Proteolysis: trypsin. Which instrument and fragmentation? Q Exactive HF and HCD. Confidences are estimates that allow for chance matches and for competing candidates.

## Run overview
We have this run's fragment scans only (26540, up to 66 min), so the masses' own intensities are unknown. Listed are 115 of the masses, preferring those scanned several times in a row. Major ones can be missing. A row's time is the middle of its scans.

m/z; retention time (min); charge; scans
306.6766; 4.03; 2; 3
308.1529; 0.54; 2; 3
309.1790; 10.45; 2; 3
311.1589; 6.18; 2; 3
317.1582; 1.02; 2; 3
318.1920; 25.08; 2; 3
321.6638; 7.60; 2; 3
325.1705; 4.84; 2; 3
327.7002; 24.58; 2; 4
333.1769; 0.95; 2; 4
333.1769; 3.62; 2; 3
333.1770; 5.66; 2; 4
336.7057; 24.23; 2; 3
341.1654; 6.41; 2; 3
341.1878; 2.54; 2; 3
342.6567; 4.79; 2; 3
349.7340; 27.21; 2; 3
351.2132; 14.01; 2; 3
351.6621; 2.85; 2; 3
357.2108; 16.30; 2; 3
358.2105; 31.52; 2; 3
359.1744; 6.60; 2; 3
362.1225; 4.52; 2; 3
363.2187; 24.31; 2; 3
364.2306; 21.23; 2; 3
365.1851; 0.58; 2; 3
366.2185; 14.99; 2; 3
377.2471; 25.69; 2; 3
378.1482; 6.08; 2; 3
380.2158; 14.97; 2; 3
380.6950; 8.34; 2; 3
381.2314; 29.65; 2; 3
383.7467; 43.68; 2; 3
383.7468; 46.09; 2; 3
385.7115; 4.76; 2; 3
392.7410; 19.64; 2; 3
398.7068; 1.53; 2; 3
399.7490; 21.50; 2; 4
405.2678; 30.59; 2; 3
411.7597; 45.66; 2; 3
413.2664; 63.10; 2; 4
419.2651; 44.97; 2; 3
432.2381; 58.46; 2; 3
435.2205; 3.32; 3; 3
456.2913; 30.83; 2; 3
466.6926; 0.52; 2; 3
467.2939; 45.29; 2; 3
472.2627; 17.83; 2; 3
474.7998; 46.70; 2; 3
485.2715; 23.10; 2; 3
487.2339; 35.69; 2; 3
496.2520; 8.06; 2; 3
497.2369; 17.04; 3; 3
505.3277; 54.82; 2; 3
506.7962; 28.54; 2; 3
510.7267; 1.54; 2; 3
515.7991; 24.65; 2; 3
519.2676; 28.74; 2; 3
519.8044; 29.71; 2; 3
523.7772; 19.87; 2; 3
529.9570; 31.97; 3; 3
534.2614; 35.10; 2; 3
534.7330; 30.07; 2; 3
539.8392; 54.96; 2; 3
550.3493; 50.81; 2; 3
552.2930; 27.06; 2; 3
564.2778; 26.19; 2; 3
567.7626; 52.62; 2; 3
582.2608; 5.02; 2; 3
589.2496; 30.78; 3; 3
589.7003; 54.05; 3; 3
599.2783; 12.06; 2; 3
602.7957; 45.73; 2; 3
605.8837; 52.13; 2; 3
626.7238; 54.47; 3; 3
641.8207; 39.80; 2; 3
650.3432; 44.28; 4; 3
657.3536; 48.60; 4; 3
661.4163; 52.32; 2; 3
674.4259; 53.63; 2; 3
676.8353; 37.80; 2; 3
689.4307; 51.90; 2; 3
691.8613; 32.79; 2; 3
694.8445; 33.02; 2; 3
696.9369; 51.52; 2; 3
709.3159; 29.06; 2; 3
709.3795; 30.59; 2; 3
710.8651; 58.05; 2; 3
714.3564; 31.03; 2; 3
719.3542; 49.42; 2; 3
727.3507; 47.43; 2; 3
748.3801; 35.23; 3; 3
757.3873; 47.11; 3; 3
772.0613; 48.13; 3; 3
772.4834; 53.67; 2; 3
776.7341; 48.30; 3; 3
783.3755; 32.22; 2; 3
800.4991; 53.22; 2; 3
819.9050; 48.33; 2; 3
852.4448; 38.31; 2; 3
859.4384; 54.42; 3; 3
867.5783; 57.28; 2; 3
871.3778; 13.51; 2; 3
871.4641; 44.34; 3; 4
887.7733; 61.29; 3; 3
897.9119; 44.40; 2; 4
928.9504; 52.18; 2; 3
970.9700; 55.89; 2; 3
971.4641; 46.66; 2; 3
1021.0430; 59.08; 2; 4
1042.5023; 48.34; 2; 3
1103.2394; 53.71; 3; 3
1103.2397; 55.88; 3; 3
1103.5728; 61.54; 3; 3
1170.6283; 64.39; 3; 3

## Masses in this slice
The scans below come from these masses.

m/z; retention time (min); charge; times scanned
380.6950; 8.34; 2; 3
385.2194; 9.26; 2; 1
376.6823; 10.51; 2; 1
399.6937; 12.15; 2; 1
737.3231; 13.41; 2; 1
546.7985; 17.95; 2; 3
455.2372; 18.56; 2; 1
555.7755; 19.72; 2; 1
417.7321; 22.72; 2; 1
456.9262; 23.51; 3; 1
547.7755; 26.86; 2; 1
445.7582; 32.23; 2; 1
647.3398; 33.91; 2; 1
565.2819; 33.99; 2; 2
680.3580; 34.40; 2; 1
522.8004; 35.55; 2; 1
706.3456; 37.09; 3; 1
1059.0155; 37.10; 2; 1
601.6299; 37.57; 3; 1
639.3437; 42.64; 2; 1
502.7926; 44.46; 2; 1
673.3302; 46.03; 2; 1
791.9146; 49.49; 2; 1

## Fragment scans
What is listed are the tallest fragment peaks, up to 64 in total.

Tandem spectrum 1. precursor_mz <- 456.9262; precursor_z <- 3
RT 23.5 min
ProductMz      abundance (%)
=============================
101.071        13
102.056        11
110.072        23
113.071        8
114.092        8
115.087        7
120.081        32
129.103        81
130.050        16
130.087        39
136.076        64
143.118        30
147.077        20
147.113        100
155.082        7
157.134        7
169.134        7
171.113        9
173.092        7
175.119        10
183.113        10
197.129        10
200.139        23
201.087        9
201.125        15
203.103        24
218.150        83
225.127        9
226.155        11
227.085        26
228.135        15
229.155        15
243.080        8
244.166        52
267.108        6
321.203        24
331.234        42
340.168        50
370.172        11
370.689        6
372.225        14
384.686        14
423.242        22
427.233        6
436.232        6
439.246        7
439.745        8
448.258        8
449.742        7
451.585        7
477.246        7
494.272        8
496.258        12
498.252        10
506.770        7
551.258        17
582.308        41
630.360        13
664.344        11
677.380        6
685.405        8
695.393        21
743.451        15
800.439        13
Suggested sequence: KVEHYQINIPK
Chance of being right: 99%
Peak assignments:
| m/z | ion |
|---|---|
| 101.071 | immonium Q |
| 102.056 | immonium E |
| 110.072 | immonium H |
| 129.103 | y1-H2O |
| 130.087 | y1-NH3 |
| 136.076 | immonium Y |
| 147.113 | y1 |
| 226.155 | y2-H2O |
| 244.166 | y2 |
| 384.686 | b6-NH3(2+) |
| 449.742 | b7(2+) |
| 477.246 | b4-NH3 |
| 494.272 | b4 |
| 498.252 | b8-NH3(2+) |
| 506.770 | b8(2+) |

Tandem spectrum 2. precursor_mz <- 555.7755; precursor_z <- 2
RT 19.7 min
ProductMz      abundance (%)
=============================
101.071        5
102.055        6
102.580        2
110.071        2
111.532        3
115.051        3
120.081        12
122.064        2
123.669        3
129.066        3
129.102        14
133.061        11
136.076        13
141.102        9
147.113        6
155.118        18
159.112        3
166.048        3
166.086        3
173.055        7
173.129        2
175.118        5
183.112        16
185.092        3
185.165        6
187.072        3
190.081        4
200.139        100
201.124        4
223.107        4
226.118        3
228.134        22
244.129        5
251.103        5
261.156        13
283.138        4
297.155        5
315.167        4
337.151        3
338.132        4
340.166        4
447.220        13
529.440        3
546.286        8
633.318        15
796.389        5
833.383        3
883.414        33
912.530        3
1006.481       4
Suggested sequence: NISYSVGENK
Chance of being right: 99%
Peak assignments:
| m/z | ion |
|---|---|
| 102.055 | immonium E |
| 129.102 | y1-H2O |
| 136.076 | immonium Y |
| 147.113 | y1 |
| 173.129 | int. IS-CO |
| 183.112 | int. IS-H2O |
| 187.072 | int. GE |
| 200.139 | a2 |
| 201.124 | int. IS |
| 223.107 | int. SY-CO |
| 228.134 | b2 |
| 244.129 | y2-NH3 |
| 251.103 | int. SY |
| 261.156 | y2 |
| 297.155 | b3-H2O |
| 315.167 | b3 |
| 338.132 | int. SYS |
| 447.220 | y4 |
| 546.286 | y5 |
| 633.318 | y6 |
| 796.389 | y7 |
| 883.414 | y8 |

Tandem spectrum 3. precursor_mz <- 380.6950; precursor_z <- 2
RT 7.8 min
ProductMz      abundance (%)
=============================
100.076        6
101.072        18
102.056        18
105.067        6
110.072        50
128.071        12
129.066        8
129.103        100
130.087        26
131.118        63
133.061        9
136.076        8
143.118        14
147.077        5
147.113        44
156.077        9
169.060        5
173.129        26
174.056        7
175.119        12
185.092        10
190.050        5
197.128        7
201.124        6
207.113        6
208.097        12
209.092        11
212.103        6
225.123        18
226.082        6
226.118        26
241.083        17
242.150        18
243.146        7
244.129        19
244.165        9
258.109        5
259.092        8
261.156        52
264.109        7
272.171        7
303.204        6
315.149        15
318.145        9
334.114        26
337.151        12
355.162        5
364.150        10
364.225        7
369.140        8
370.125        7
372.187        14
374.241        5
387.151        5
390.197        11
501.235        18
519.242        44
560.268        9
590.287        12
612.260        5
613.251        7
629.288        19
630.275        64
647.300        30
Suggested sequence: GIAEENK
Chance of being right: 95%
Peak assignments:
| m/z | ion |
|---|---|
| 102.056 | immonium E |
| 129.103 | y1-H2O |
| 130.087 | y1-NH3 |
| 143.118 | a2 |
| 147.113 | y1 |
| 242.150 | b3 |
| 243.146 | y2-H2O |
| 244.129 | y2-NH3 |
| 261.156 | y2 |
| 372.187 | parent-NH3(2+) |
| 390.197 | y3 |
| 501.235 | y4-H2O |
| 519.242 | y4 |

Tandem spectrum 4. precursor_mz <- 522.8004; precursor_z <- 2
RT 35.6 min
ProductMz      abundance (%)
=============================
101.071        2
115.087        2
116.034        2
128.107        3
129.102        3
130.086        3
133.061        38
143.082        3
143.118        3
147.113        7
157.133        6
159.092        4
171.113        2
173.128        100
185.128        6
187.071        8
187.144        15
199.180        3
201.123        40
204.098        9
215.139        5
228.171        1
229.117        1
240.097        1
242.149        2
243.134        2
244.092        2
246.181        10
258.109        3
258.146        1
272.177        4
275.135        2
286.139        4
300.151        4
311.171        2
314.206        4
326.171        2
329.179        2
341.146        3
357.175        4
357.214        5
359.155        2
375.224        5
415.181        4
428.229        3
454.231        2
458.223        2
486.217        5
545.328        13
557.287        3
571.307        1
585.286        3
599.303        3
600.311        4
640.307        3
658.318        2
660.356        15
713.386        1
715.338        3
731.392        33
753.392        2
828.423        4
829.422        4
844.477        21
Suggested sequence: SLIADGIEVK
Chance of being right: 99%
Peak assignments:
| m/z | ion |
|---|---|
| 129.102 | y1-H2O |
| 130.086 | y1-NH3 |
| 143.118 | int. GI-CO |
| 147.113 | y1 |
| 157.133 | int. IA-CO |
| 171.113 | int. GI |
| 173.128 | a2 |
| 185.128 | int. IA |
| 187.071 | int. AD |
| 201.123 | b2 |
| 215.139 | int. IE-CO |
| 228.171 | y2-H2O |
| 229.117 | int. EV |
| 243.134 | int. IE |
| 244.092 | int. ADG |
| 246.181 | y2 |
| 286.139 | int. DGI |
| 314.206 | b3 |
| 357.175 | int. IADG |
| 357.214 | y3-H2O |
| 375.224 | y3 |
| 415.181 | int. DGIE |
| 545.328 | y5 |
| 557.287 | b6 |
| 660.356 | y6 |
| 713.386 | y7-H2O |
| 731.392 | y7 |
| 844.477 | y8 |

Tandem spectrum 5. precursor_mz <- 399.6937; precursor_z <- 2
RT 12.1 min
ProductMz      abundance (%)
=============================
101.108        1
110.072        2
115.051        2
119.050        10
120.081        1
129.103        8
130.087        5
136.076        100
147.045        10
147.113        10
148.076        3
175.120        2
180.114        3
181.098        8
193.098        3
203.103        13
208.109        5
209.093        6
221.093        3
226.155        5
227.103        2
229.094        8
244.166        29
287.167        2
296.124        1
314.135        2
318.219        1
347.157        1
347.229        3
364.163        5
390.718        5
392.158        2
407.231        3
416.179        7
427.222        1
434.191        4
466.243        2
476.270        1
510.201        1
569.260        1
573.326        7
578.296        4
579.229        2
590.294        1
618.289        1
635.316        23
Suggested sequence: YGGNYPK
Chance of being right: 98%
Peak assignments:
| m/z | ion |
|---|---|
| 101.108 | immonium K |
| 115.051 | int. GG |
| 129.103 | y1-H2O |
| 130.087 | y1-NH3 |
| 136.076 | immonium Y |
| 147.113 | y1 |
| 193.098 | a2 |
| 221.093 | b2 |
| 226.155 | y2-H2O |
| 229.094 | int. GGN |
| 244.166 | y2 |
| 364.163 | a4 |
| 392.158 | b4 |
| 407.231 | y3 |
| 578.296 | y5 |
| 618.289 | y6-NH3 |
| 635.316 | y6 |

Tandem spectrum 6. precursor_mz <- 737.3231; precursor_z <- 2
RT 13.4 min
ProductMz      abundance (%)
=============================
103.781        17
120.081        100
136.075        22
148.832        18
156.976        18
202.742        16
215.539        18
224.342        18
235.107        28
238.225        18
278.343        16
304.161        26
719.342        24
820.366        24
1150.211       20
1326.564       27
Suggested sequence: FSSSGSTTVSNDER
Chance of being right: 75%
Peak assignments:
| m/z | ion |
|---|---|
| 120.081 | immonium F |
| 235.107 | b2 |
| 304.161 | y2 |
| 719.342 | y6 |
| 820.366 | y7 |
| 1326.564 | y13 |

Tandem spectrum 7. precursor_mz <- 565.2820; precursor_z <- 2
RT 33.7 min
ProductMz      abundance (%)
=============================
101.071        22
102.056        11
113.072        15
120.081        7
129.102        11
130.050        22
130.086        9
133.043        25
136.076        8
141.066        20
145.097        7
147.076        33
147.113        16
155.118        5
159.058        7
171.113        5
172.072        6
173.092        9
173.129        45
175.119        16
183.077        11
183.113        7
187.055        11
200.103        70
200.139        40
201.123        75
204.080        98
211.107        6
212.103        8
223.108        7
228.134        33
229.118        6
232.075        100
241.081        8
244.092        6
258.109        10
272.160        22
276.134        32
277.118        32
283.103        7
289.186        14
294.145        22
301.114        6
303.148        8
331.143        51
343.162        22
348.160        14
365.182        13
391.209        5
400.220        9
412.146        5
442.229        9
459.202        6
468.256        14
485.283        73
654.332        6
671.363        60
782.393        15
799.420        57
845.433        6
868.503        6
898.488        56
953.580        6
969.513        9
Suggested sequence: C[Carbamidomethyl]AVQWPNVR
Chance of being right: 99%
Peak assignments:
| m/z | ion |
|---|---|
| 101.071 | immonium Q |
| 133.043 | a1 |
| 171.113 | int. AV |
| 175.119 | y1 |
| 200.139 | int. VQ-CO |
| 204.080 | a2 |
| 212.103 | int. PN |
| 228.134 | int. VQ |
| 232.075 | b2 |
| 303.148 | a3 |
| 331.143 | b3 |
| 459.202 | b4 |
| 468.256 | y4-NH3 |
| 485.283 | y4 |
| 654.332 | y5-NH3 |
| 671.363 | y5 |
| 782.393 | y6-NH3 |
| 799.420 | y6 |
| 898.488 | y7 |

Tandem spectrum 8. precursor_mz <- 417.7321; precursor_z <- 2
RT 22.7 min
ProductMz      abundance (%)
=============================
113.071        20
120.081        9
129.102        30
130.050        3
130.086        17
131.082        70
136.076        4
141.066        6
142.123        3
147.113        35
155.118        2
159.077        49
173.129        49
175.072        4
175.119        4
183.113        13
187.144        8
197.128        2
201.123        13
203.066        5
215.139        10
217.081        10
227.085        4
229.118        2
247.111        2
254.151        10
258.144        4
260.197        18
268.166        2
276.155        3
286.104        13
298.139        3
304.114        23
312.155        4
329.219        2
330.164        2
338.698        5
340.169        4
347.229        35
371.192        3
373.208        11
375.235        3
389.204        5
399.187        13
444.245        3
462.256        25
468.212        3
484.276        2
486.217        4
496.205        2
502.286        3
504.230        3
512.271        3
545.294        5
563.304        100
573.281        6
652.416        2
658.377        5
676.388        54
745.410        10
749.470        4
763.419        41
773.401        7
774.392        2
Suggested sequence: ASLTDSLK
Chance of being right: 99%
Peak assignments:
| m/z | ion |
|---|---|
| 129.102 | y1-H2O |
| 130.086 | y1-NH3 |
| 131.082 | a2 |
| 141.066 | b2-H2O |
| 147.113 | y1 |
| 159.077 | b2 |
| 173.129 | int. SL-CO |
| 175.072 | int. DS-CO |
| 183.113 | int. SL-H2O |
| 187.144 | int. LT-CO |
| 197.128 | int. LT-H2O |
| 201.123 | int. SL |
| 203.066 | int. DS |
| 215.139 | int. LT |
| 217.081 | int. TD |
| 254.151 | b3-H2O |
| 260.197 | y2 |
| 286.104 | int. TDS-H2O |
| 304.114 | int. TDS |
| 312.155 | int. LTD-H2O |
| 329.219 | y3-H2O |
| 330.164 | int. LTD |
| 338.698 | y6(2+) |
| 347.229 | y3 |
| 373.208 | b4 |
| 444.245 | y4-H2O |
| 462.256 | y4 |
| 545.294 | y5-H2O |
| 563.304 | y5 |
| 658.377 | y6-H2O |
| 676.388 | y6 |
| 745.410 | y7-H2O |
| 763.419 | y7 |

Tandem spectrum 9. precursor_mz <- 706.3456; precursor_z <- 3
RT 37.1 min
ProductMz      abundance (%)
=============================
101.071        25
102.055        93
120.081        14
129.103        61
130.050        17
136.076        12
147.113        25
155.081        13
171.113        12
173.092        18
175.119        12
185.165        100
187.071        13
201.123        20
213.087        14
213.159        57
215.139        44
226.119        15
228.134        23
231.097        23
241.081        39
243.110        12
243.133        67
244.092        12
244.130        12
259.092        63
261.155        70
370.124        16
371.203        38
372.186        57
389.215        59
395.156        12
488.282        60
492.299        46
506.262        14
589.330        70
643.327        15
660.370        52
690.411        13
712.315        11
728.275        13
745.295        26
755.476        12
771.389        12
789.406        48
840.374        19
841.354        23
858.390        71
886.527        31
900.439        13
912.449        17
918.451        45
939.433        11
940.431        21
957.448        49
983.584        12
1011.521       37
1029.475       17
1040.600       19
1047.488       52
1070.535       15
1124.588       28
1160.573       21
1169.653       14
Suggested sequence: LVTDNGEEVIEEEATVQNK
Chance of being right: 99%
Peak assignments:
| m/z | ion |
|---|---|
| 101.071 | immonium Q |
| 102.055 | immonium E |
| 129.103 | y1-H2O |
| 147.113 | y1 |
| 155.081 | int. AT-H2O |
| 173.092 | int. AT |
| 185.165 | a2 |
| 187.071 | int. GE |
| 201.123 | int. VT |
| 213.159 | b2 |
| 215.139 | int. IE-CO |
| 228.134 | int. VQ |
| 231.097 | int. EE-CO |
| 241.081 | int. EE-H2O |
| 243.110 | int. QN |
| 243.133 | int. IE |
| 244.130 | y2-NH3 |
| 259.092 | int. EE |
| 261.155 | y2 |
| 371.203 | y3-H2O |
| 372.186 | y3-NH3 |
| 389.215 | y3 |
| 488.282 | y4 |
| 589.330 | y5 |
| 660.370 | y6 |
| 712.315 | b7-NH3 |
| 771.389 | y7-H2O |
| 789.406 | y7 |
| 840.374 | b8-H2O |
| 841.354 | b8-NH3 |
| 858.390 | b8 |
| 900.439 | y8-H2O |
| 918.451 | y8 |
| 939.433 | b9-H2O |
| 940.431 | b9-NH3 |
| 957.448 | b9 |
| 1029.475 | y9-H2O |
| 1047.488 | y9 |
| 1070.535 | b10 |
| 1160.573 | y10 |

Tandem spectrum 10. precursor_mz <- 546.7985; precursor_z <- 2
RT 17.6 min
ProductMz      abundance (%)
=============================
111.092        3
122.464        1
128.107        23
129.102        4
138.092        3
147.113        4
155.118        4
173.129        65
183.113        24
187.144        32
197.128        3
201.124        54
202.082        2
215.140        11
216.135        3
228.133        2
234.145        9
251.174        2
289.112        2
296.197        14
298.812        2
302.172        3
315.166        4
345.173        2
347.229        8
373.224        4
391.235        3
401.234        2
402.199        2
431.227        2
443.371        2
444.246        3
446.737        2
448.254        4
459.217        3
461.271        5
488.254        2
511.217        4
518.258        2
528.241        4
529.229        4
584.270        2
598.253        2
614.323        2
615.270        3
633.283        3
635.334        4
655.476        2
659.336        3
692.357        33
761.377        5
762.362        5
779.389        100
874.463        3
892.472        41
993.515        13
Suggested sequence: VTISGSSNLSK
Chance of being right: 99%
Peak assignments:
| m/z | ion |
|---|---|
| 129.102 | y1-H2O |
| 147.113 | y1 |
| 173.129 | a2 |
| 183.113 | b2-H2O |
| 187.144 | int. TI-CO |
| 197.128 | int. TI-H2O |
| 201.124 | b2 |
| 202.082 | int. SN |
| 215.140 | int. TI |
| 216.135 | y2-H2O |
| 228.133 | int. NL |
| 234.145 | y2 |
| 289.112 | int. SSN |
| 296.197 | b3-H2O |
| 302.172 | int. TIS |
| 315.166 | int. SNL |
| 347.229 | y3 |
| 401.234 | b4 |
| 402.199 | int. SSNL |
| 444.246 | y4-NH3 |
| 446.737 | y9(2+) |
| 461.271 | y4 |
| 488.254 | y10-H2O(2+) |
| 635.334 | y6 |
| 692.357 | y7 |
| 761.377 | y8-H2O |
| 762.362 | y8-NH3 |
| 779.389 | y8 |
| 874.463 | y9-H2O |
| 892.472 | y9 |
| 993.515 | y10 |

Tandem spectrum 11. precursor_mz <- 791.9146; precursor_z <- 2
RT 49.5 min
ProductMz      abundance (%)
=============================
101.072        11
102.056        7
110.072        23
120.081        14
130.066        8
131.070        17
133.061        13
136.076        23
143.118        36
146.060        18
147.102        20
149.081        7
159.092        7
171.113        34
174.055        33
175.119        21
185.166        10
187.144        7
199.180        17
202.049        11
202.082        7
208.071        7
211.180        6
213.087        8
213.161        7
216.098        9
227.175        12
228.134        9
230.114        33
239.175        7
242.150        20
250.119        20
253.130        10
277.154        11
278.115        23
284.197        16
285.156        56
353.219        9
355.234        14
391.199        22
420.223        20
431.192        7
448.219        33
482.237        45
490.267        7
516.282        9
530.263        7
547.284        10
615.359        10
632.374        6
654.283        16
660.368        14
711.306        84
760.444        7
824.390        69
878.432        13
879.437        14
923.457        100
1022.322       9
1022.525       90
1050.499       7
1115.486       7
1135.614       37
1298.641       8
Suggested sequence: GINYLVVIGGDGSYR
Chance of being right: 99%
Peak assignments:
| m/z | ion |
|---|---|
| 136.076 | immonium Y |
| 143.118 | a2 |
| 171.113 | b2 |
| 175.119 | y1 |
| 185.166 | int. LV-CO |
| 213.161 | int. LV |
| 228.134 | int. IN |
| 250.119 | int. NY-CO |
| 277.154 | int. YL |
| 278.115 | int. NY |
| 285.156 | b3 |
| 391.199 | int. INY |
| 420.223 | a4 |
| 431.192 | b4-NH3 |
| 448.219 | b4 |
| 482.237 | y4 |
| 490.267 | int. NYLV |
| 632.374 | a6 |
| 654.283 | y6 |
| 660.368 | b6 |
| 711.306 | y7 |
| 824.390 | y8 |
| 923.457 | y9 |
| 1022.525 | y10 |
| 1135.614 | y11 |

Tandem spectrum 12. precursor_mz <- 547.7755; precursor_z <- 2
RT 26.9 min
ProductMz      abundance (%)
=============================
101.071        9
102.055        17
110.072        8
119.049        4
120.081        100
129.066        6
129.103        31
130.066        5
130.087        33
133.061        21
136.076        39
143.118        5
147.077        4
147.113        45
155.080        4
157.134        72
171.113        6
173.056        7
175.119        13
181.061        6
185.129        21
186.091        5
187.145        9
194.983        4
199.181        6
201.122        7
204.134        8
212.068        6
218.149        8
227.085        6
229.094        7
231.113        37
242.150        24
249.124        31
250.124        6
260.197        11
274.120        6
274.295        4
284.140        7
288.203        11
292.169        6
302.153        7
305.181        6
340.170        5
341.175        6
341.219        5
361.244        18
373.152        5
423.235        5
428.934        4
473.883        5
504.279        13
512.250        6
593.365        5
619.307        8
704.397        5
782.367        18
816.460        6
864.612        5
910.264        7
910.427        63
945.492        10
Suggested sequence: ALGAYDSEIR
Chance of being right: 99%
Peak assignments:
| m/z | ion |
|---|---|
| 102.055 | immonium E |
| 136.076 | immonium Y |
| 157.134 | a2 |
| 175.119 | y1 |
| 185.129 | b2 |
| 242.150 | b3 |
| 288.203 | y2 |
| 504.279 | y4 |
| 619.307 | y5 |
| 782.367 | y6 |
| 910.427 | y8 |

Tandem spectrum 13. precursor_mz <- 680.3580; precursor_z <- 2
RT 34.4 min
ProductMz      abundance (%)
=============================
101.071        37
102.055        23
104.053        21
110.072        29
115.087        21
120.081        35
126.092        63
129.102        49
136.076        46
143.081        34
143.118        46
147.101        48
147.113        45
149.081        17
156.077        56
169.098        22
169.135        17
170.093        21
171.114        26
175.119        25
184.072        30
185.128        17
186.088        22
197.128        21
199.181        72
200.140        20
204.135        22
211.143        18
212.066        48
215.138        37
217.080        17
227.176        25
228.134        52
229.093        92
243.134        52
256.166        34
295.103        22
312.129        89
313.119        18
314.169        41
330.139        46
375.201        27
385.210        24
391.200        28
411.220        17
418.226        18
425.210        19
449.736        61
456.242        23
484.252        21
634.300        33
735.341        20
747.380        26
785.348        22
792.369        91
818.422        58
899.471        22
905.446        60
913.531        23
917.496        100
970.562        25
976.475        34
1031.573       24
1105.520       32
Suggested sequence: NNTIVAITDVDGK
Chance of being right: 99%
Peak assignments:
| m/z | ion |
|---|---|
| 129.102 | y1-H2O |
| 147.113 | y1 |
| 204.135 | y2 |
| 212.066 | b2-NH3 |
| 229.093 | b2 |
| 312.129 | b3-H2O |
| 313.119 | b3-NH3 |
| 330.139 | b3 |
| 418.226 | y4 |
| 425.210 | b4-H2O |
| 634.300 | y6 |
| 747.380 | y7 |
| 818.422 | y8 |
| 899.471 | y9-H2O |
| 917.496 | y9 |

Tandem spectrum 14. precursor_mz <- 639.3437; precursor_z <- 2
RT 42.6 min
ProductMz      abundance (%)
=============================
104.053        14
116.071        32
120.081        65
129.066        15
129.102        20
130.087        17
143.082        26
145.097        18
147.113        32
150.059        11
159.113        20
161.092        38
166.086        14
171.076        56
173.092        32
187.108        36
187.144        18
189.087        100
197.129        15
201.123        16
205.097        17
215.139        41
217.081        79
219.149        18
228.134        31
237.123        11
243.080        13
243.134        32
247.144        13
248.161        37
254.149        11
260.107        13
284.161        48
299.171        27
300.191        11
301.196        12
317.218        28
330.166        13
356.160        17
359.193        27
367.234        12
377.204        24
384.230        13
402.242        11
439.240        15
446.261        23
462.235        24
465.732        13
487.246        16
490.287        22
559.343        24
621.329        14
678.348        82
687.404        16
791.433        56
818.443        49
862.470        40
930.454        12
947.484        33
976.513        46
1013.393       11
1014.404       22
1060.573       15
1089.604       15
Suggested sequence: STLNALGMIETK
Chance of being right: 99%
Peak assignments:
| m/z | ion |
|---|---|
| 104.053 | immonium M |
| 129.102 | y1-H2O |
| 130.087 | y1-NH3 |
| 147.113 | y1 |
| 161.092 | a2 |
| 171.076 | b2-H2O |
| 187.144 | int. TL-CO |
| 189.087 | b2 |
| 197.129 | int. TL-H2O |
| 215.139 | int. TL |
| 228.134 | int. LN |
| 243.134 | int. IE |
| 248.161 | y2 |
| 284.161 | b3-H2O |
| 299.171 | int. LNA |
| 359.193 | y3-H2O |
| 377.204 | y3 |
| 487.246 | b5 |
| 490.287 | y4 |
| 621.329 | y5 |
| 678.348 | y6 |
| 791.433 | y7 |
| 862.470 | y8 |
| 976.513 | y9 |
| 1089.604 | y10 |

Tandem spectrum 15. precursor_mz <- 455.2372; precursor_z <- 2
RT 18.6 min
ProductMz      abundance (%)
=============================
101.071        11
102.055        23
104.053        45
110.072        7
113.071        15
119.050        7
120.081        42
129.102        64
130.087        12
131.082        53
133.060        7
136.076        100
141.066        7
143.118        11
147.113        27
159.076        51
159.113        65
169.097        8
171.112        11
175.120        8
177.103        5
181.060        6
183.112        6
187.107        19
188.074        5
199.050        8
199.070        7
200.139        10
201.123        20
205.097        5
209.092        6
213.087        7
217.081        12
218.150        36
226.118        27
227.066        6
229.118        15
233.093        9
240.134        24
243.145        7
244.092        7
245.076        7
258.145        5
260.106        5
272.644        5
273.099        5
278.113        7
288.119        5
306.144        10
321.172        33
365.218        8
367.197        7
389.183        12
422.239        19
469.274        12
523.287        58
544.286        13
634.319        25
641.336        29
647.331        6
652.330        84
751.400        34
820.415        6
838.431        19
Suggested sequence: ASVETGFAK
Chance of being right: 99%
Peak assignments:
| m/z | ion |
|---|---|
| 102.055 | immonium E |
| 120.081 | immonium F |
| 129.102 | y1-H2O |
| 130.087 | y1-NH3 |
| 131.082 | a2 |
| 141.066 | b2-H2O |
| 147.113 | y1 |
| 159.076 | b2 |
| 159.113 | int. SV-CO |
| 169.097 | int. SV-H2O |
| 177.103 | int. GF-CO |
| 187.107 | int. SV |
| 200.139 | y2-H2O |
| 201.123 | y2-NH3 |
| 205.097 | int. GF |
| 218.150 | y2 |
| 229.118 | int. VE |
| 240.134 | b3-H2O |
| 258.145 | b3 |
| 288.119 | int. ETG |
| 306.144 | int. TGF |
| 365.218 | y3 |
| 367.197 | y7-H2O(2+) |
| 422.239 | y4 |
| 523.287 | y5 |
| 634.319 | y6-H2O |
| 652.330 | y6 |
| 751.400 | y7 |
| 820.415 | y8-H2O |
| 838.431 | y8 |

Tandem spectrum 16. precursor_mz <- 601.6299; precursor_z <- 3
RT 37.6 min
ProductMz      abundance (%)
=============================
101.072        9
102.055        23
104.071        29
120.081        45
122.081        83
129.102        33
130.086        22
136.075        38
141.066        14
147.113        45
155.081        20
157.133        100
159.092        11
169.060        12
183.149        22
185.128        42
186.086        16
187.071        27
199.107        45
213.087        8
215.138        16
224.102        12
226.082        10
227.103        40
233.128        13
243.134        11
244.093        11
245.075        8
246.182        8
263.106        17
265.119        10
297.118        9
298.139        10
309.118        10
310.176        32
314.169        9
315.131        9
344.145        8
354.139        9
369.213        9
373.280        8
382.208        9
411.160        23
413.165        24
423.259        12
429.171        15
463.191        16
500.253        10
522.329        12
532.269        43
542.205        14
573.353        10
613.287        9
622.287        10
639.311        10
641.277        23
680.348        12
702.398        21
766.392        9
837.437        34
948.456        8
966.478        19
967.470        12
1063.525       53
Suggested sequence: EGANGPITPEADEVLYK
Chance of being right: 99%
Peak assignments:
| m/z | ion |
|---|---|
| 102.055 | a1 |
| 129.102 | y1-H2O |
| 130.086 | y1-NH3 |
| 136.075 | immonium Y |
| 147.113 | y1 |
| 169.060 | b2-H2O |
| 187.071 | b2 |
| 298.139 | int. PEA |
| 310.176 | y2 |
| 344.145 | int. DEV |
| 354.139 | b4-H2O |
| 369.213 | int. GPIT |
| 382.208 | int. NGPI |
| 411.160 | b5-H2O |
| 413.165 | int. PEAD |
| 423.259 | y3 |
| 429.171 | b5 |
| 522.329 | y4 |
| 532.269 | y9(2+) |
| 542.205 | int. PEADE |
| 622.287 | b7-NH3 |
| 639.311 | b7 |
| 641.277 | int. PEADEV |
| 766.392 | y6 |
| 837.437 | y7 |
| 966.478 | y8 |
| 1063.525 | y9 |

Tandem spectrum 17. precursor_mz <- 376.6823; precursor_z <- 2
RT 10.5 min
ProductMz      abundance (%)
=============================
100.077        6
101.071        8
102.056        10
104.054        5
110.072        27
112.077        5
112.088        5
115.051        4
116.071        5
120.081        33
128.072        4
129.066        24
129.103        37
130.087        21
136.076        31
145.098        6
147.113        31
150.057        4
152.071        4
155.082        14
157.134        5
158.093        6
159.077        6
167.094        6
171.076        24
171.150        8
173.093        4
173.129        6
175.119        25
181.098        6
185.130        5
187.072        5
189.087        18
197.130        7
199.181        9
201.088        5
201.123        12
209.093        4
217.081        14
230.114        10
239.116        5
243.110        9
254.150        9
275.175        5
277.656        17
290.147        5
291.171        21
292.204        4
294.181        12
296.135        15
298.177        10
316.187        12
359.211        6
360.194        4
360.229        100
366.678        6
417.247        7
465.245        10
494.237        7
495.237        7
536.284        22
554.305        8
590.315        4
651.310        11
Suggested sequence: TDAGNFK
Chance of being right: 98%
Peak assignments:
| m/z | ion |
|---|---|
| 120.081 | immonium F |
| 129.103 | y1-H2O |
| 130.087 | y1-NH3 |
| 147.113 | y1 |
| 189.087 | a2 |
| 217.081 | b2 |
| 243.110 | int. AGN |
| 294.181 | y2 |
| 465.245 | y4 |
| 536.284 | y5 |
| 651.310 | y6 |

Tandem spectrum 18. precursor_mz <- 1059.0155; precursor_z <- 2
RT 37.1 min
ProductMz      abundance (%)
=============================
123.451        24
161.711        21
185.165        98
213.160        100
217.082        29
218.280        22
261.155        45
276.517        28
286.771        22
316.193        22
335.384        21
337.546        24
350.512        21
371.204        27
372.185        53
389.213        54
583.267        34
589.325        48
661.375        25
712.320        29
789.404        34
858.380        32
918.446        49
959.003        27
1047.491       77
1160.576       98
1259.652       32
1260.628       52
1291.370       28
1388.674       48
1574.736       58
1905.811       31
Same neutral mass as scan 9, in a different charge state and at about the same time. Recurring here: scan 9's b8, y2, y3, y5, y7, y8, y9 and y10.
Suggested sequence: LVTDNGEEVIEEEATVQNK
Chance of being right: 99%
Peak assignments:
| m/z | ion |
|---|---|
| 185.165 | a2 |
| 213.160 | b2 |
| 217.082 | int. TD |
| 261.155 | y2 |
| 371.204 | y3-H2O |
| 372.185 | y3-NH3 |
| 389.213 | y3 |
| 583.267 | b6-NH3 |
| 589.325 | y5 |
| 712.320 | b7-NH3 |
| 789.404 | y7 |
| 858.380 | b8 |
| 918.446 | y8 |
| 1047.491 | y9 |
| 1160.576 | y10 |
| 1259.652 | y11 |
| 1388.674 | y12 |
| 1574.736 | y14 |

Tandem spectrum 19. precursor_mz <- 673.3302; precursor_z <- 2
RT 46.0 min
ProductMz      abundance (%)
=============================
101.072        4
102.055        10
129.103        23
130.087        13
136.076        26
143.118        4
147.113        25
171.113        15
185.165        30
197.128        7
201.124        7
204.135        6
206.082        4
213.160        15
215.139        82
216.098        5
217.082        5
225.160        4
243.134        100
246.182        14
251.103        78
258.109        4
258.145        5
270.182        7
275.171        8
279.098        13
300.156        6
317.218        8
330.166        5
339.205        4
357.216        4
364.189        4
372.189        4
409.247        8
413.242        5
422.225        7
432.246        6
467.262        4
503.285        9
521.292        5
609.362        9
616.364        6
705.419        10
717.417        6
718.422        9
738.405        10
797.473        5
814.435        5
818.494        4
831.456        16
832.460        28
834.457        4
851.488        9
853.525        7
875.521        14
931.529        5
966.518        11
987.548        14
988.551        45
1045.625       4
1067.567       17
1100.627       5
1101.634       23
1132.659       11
Suggested sequence: DYTDLESLYVK
Chance of being right: 99%
Peak assignments:
| m/z | ion |
|---|---|
| 102.055 | immonium E |
| 129.103 | y1-H2O |
| 130.087 | y1-NH3 |
| 136.076 | immonium Y |
| 147.113 | y1 |
| 246.182 | y2 |
| 251.103 | a2 |
| 279.098 | b2 |
| 330.166 | int. TDL |
| 364.189 | int. SLY |
| 409.247 | y3 |
| 609.362 | y5 |
| 738.405 | y6 |
| 834.457 | y7-NH3 |
| 851.488 | y7 |
| 966.518 | y8 |
| 1067.567 | y9 |
Looks chimeric with: LEIGVNTLADAVK [z=2] - b2 243.134, y3 317.218, b4 413.242, y4 432.246, y5 503.285, y6 616.364, y7 717.417, y8 831.456, y10 987.548, y11 1100.627

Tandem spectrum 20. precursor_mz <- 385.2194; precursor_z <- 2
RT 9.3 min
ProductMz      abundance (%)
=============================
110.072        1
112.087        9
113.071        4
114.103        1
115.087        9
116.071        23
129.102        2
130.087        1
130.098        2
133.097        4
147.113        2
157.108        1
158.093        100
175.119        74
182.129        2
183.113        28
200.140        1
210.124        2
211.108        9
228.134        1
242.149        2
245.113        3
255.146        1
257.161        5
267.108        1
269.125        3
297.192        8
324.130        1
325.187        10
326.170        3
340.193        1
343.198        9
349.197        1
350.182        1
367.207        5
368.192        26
Suggested sequence: no reliable match

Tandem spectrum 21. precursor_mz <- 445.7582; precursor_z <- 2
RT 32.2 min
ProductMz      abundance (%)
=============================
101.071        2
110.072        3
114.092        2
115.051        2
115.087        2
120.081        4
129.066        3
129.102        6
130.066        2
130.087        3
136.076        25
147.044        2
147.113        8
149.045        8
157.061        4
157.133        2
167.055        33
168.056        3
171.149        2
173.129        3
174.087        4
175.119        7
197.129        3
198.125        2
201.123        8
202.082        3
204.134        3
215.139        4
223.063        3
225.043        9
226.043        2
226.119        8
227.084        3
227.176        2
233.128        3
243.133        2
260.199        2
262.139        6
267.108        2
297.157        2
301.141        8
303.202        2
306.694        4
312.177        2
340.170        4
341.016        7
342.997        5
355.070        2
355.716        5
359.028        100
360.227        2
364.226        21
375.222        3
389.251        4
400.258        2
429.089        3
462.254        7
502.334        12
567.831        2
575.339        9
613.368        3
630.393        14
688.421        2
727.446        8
Suggested sequence: NSLLSLDK as its M+1 isotope
Chance of being right: 90%
Peak assignments:
| m/z | ion |
|---|---|
| 129.102 | y1-H2O |
| 130.087 | y1-NH3 |
| 147.113 | y1 |
| 174.087 | a2 |
| 202.082 | b2 |
| 262.139 | y2 |
| 297.157 | b3-H2O |
| 375.222 | y3 |
| 462.254 | y4 |
| 575.339 | y5 |
| 688.421 | y6 |

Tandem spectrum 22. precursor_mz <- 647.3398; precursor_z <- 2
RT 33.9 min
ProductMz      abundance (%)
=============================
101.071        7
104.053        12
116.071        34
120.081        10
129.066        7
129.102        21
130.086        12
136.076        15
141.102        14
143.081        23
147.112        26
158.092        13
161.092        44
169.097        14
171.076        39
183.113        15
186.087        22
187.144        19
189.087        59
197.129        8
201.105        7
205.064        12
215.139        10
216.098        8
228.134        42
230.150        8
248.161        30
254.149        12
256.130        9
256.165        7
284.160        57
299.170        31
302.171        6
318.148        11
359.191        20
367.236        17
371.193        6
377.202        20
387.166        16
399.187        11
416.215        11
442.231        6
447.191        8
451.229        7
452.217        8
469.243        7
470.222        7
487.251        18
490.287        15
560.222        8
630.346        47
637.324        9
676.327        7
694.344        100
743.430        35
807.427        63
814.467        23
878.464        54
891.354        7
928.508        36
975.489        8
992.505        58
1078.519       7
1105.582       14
Against scan 14, this peptide measures about 15.99 Da heavier. Recurring here: scan 14's b2, b5, y1, y2, y3 and y4. Moved by the same mass: that scan's y5 to 637.324, y6 to 694.344, y7 to 807.427, y8 to 878.464, y9 to 992.505.
Suggested sequence: STLNALGM[Oxidation]IETK
Chance of being right: 99%
Peak assignments:
| m/z | ion |
|---|---|
| 104.053 | immonium M |
| 129.102 | y1-H2O |
| 130.086 | y1-NH3 |
| 147.112 | y1 |
| 158.092 | int. NA-CO |
| 161.092 | a2 |
| 171.076 | b2-H2O |
| 186.087 | int. NA |
| 187.144 | int. TL-CO |
| 189.087 | b2 |
| 197.129 | int. TL-H2O |
| 205.064 | int. GM[Oxidation] |
| 215.139 | int. TL |
| 228.134 | int. LN |
| 230.150 | y2-H2O |
| 248.161 | y2 |
| 284.160 | b3-H2O |
| 299.170 | int. LNA |
| 302.171 | b3 |
| 318.148 | int. LGM[Oxidation] |
| 359.191 | y3-H2O |
| 377.202 | y3 |
| 399.187 | b4-NH3 |
| 416.215 | b4 |
| 447.191 | int. GM[Oxidation]IE |
| 469.243 | b5-H2O |
| 470.222 | b5-NH3 |
| 487.251 | b5 |
| 490.287 | y4 |
| 630.346 | y6-CH4SO |
| 637.324 | y5 |
| 676.327 | y6-H2O |
| 694.344 | y6 |
| 743.430 | y7-CH4SO |
| 807.427 | y7 |
| 814.467 | y8-CH4SO |
| 878.464 | y8 |
| 928.508 | y9-CH4SO |
| 975.489 | y9-NH3 |
| 992.505 | y9 |
| 1105.582 | y10 |

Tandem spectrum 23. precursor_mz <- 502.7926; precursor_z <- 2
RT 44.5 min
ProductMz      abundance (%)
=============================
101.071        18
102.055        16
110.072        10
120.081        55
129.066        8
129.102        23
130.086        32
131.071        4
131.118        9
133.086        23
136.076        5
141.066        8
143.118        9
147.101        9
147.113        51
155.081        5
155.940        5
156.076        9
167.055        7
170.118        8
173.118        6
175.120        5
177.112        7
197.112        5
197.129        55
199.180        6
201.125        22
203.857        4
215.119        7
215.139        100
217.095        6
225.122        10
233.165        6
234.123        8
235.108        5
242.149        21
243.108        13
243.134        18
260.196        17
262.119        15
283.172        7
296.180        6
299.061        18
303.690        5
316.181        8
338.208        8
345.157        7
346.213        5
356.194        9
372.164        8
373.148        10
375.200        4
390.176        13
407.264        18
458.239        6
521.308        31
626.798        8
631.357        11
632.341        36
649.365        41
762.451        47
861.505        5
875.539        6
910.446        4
Suggested sequence: ELLQNFIK
Chance of being right: 99%
Peak assignments:
| m/z | ion |
|---|---|
| 101.071 | immonium Q |
| 102.055 | a1 |
| 120.081 | immonium F |
| 129.102 | y1-H2O |
| 130.086 | y1-NH3 |
| 147.113 | y1 |
| 215.139 | a2 |
| 225.122 | b2-H2O |
| 234.123 | int. NF-CO |
| 242.149 | int. LQ |
| 243.108 | int. QN |
| 243.134 | b2 |
| 260.196 | y2 |
| 262.119 | int. NF |
| 338.208 | b3-H2O |
| 356.194 | int. LQN |
| 375.200 | int. NFI |
| 390.176 | int. QNF |
| 407.264 | y3 |
| 521.308 | y4 |
| 632.341 | y5-NH3 |
| 649.365 | y5 |
| 762.451 | y6 |
| 875.539 | y7 |

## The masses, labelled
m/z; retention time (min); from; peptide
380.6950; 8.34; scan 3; GIAEENK
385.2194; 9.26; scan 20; no label
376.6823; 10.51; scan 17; TDAGNFK
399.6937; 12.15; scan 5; YGGNYPK
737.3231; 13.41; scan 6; FSSSGSTTVSNDER (uncertain)
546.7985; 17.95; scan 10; VTISGSSNLSK
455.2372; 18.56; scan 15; ASVETGFAK
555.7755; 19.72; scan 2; NISYSVGENK
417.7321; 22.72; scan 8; ASLTDSLK
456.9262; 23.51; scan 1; KVEHYQINIPK
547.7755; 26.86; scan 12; ALGAYDSEIR
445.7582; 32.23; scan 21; NSLLSLDK as its M+1 isotope
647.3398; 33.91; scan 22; STLNALGM[Oxidation]IETK
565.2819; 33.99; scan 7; C[Carbamidomethyl]AVQWPNVR
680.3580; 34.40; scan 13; NNTIVAITDVDGK
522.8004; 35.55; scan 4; SLIADGIEVK
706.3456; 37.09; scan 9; LVTDNGEEVIEEEATVQNK
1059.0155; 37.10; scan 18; LVTDNGEEVIEEEATVQNK
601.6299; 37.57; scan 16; EGANGPITPEADEVLYK
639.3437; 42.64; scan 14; STLNALGMIETK
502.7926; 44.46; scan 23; ELLQNFIK
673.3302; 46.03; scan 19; DYTDLESLYVK
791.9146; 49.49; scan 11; GINYLVVIGGDGSYR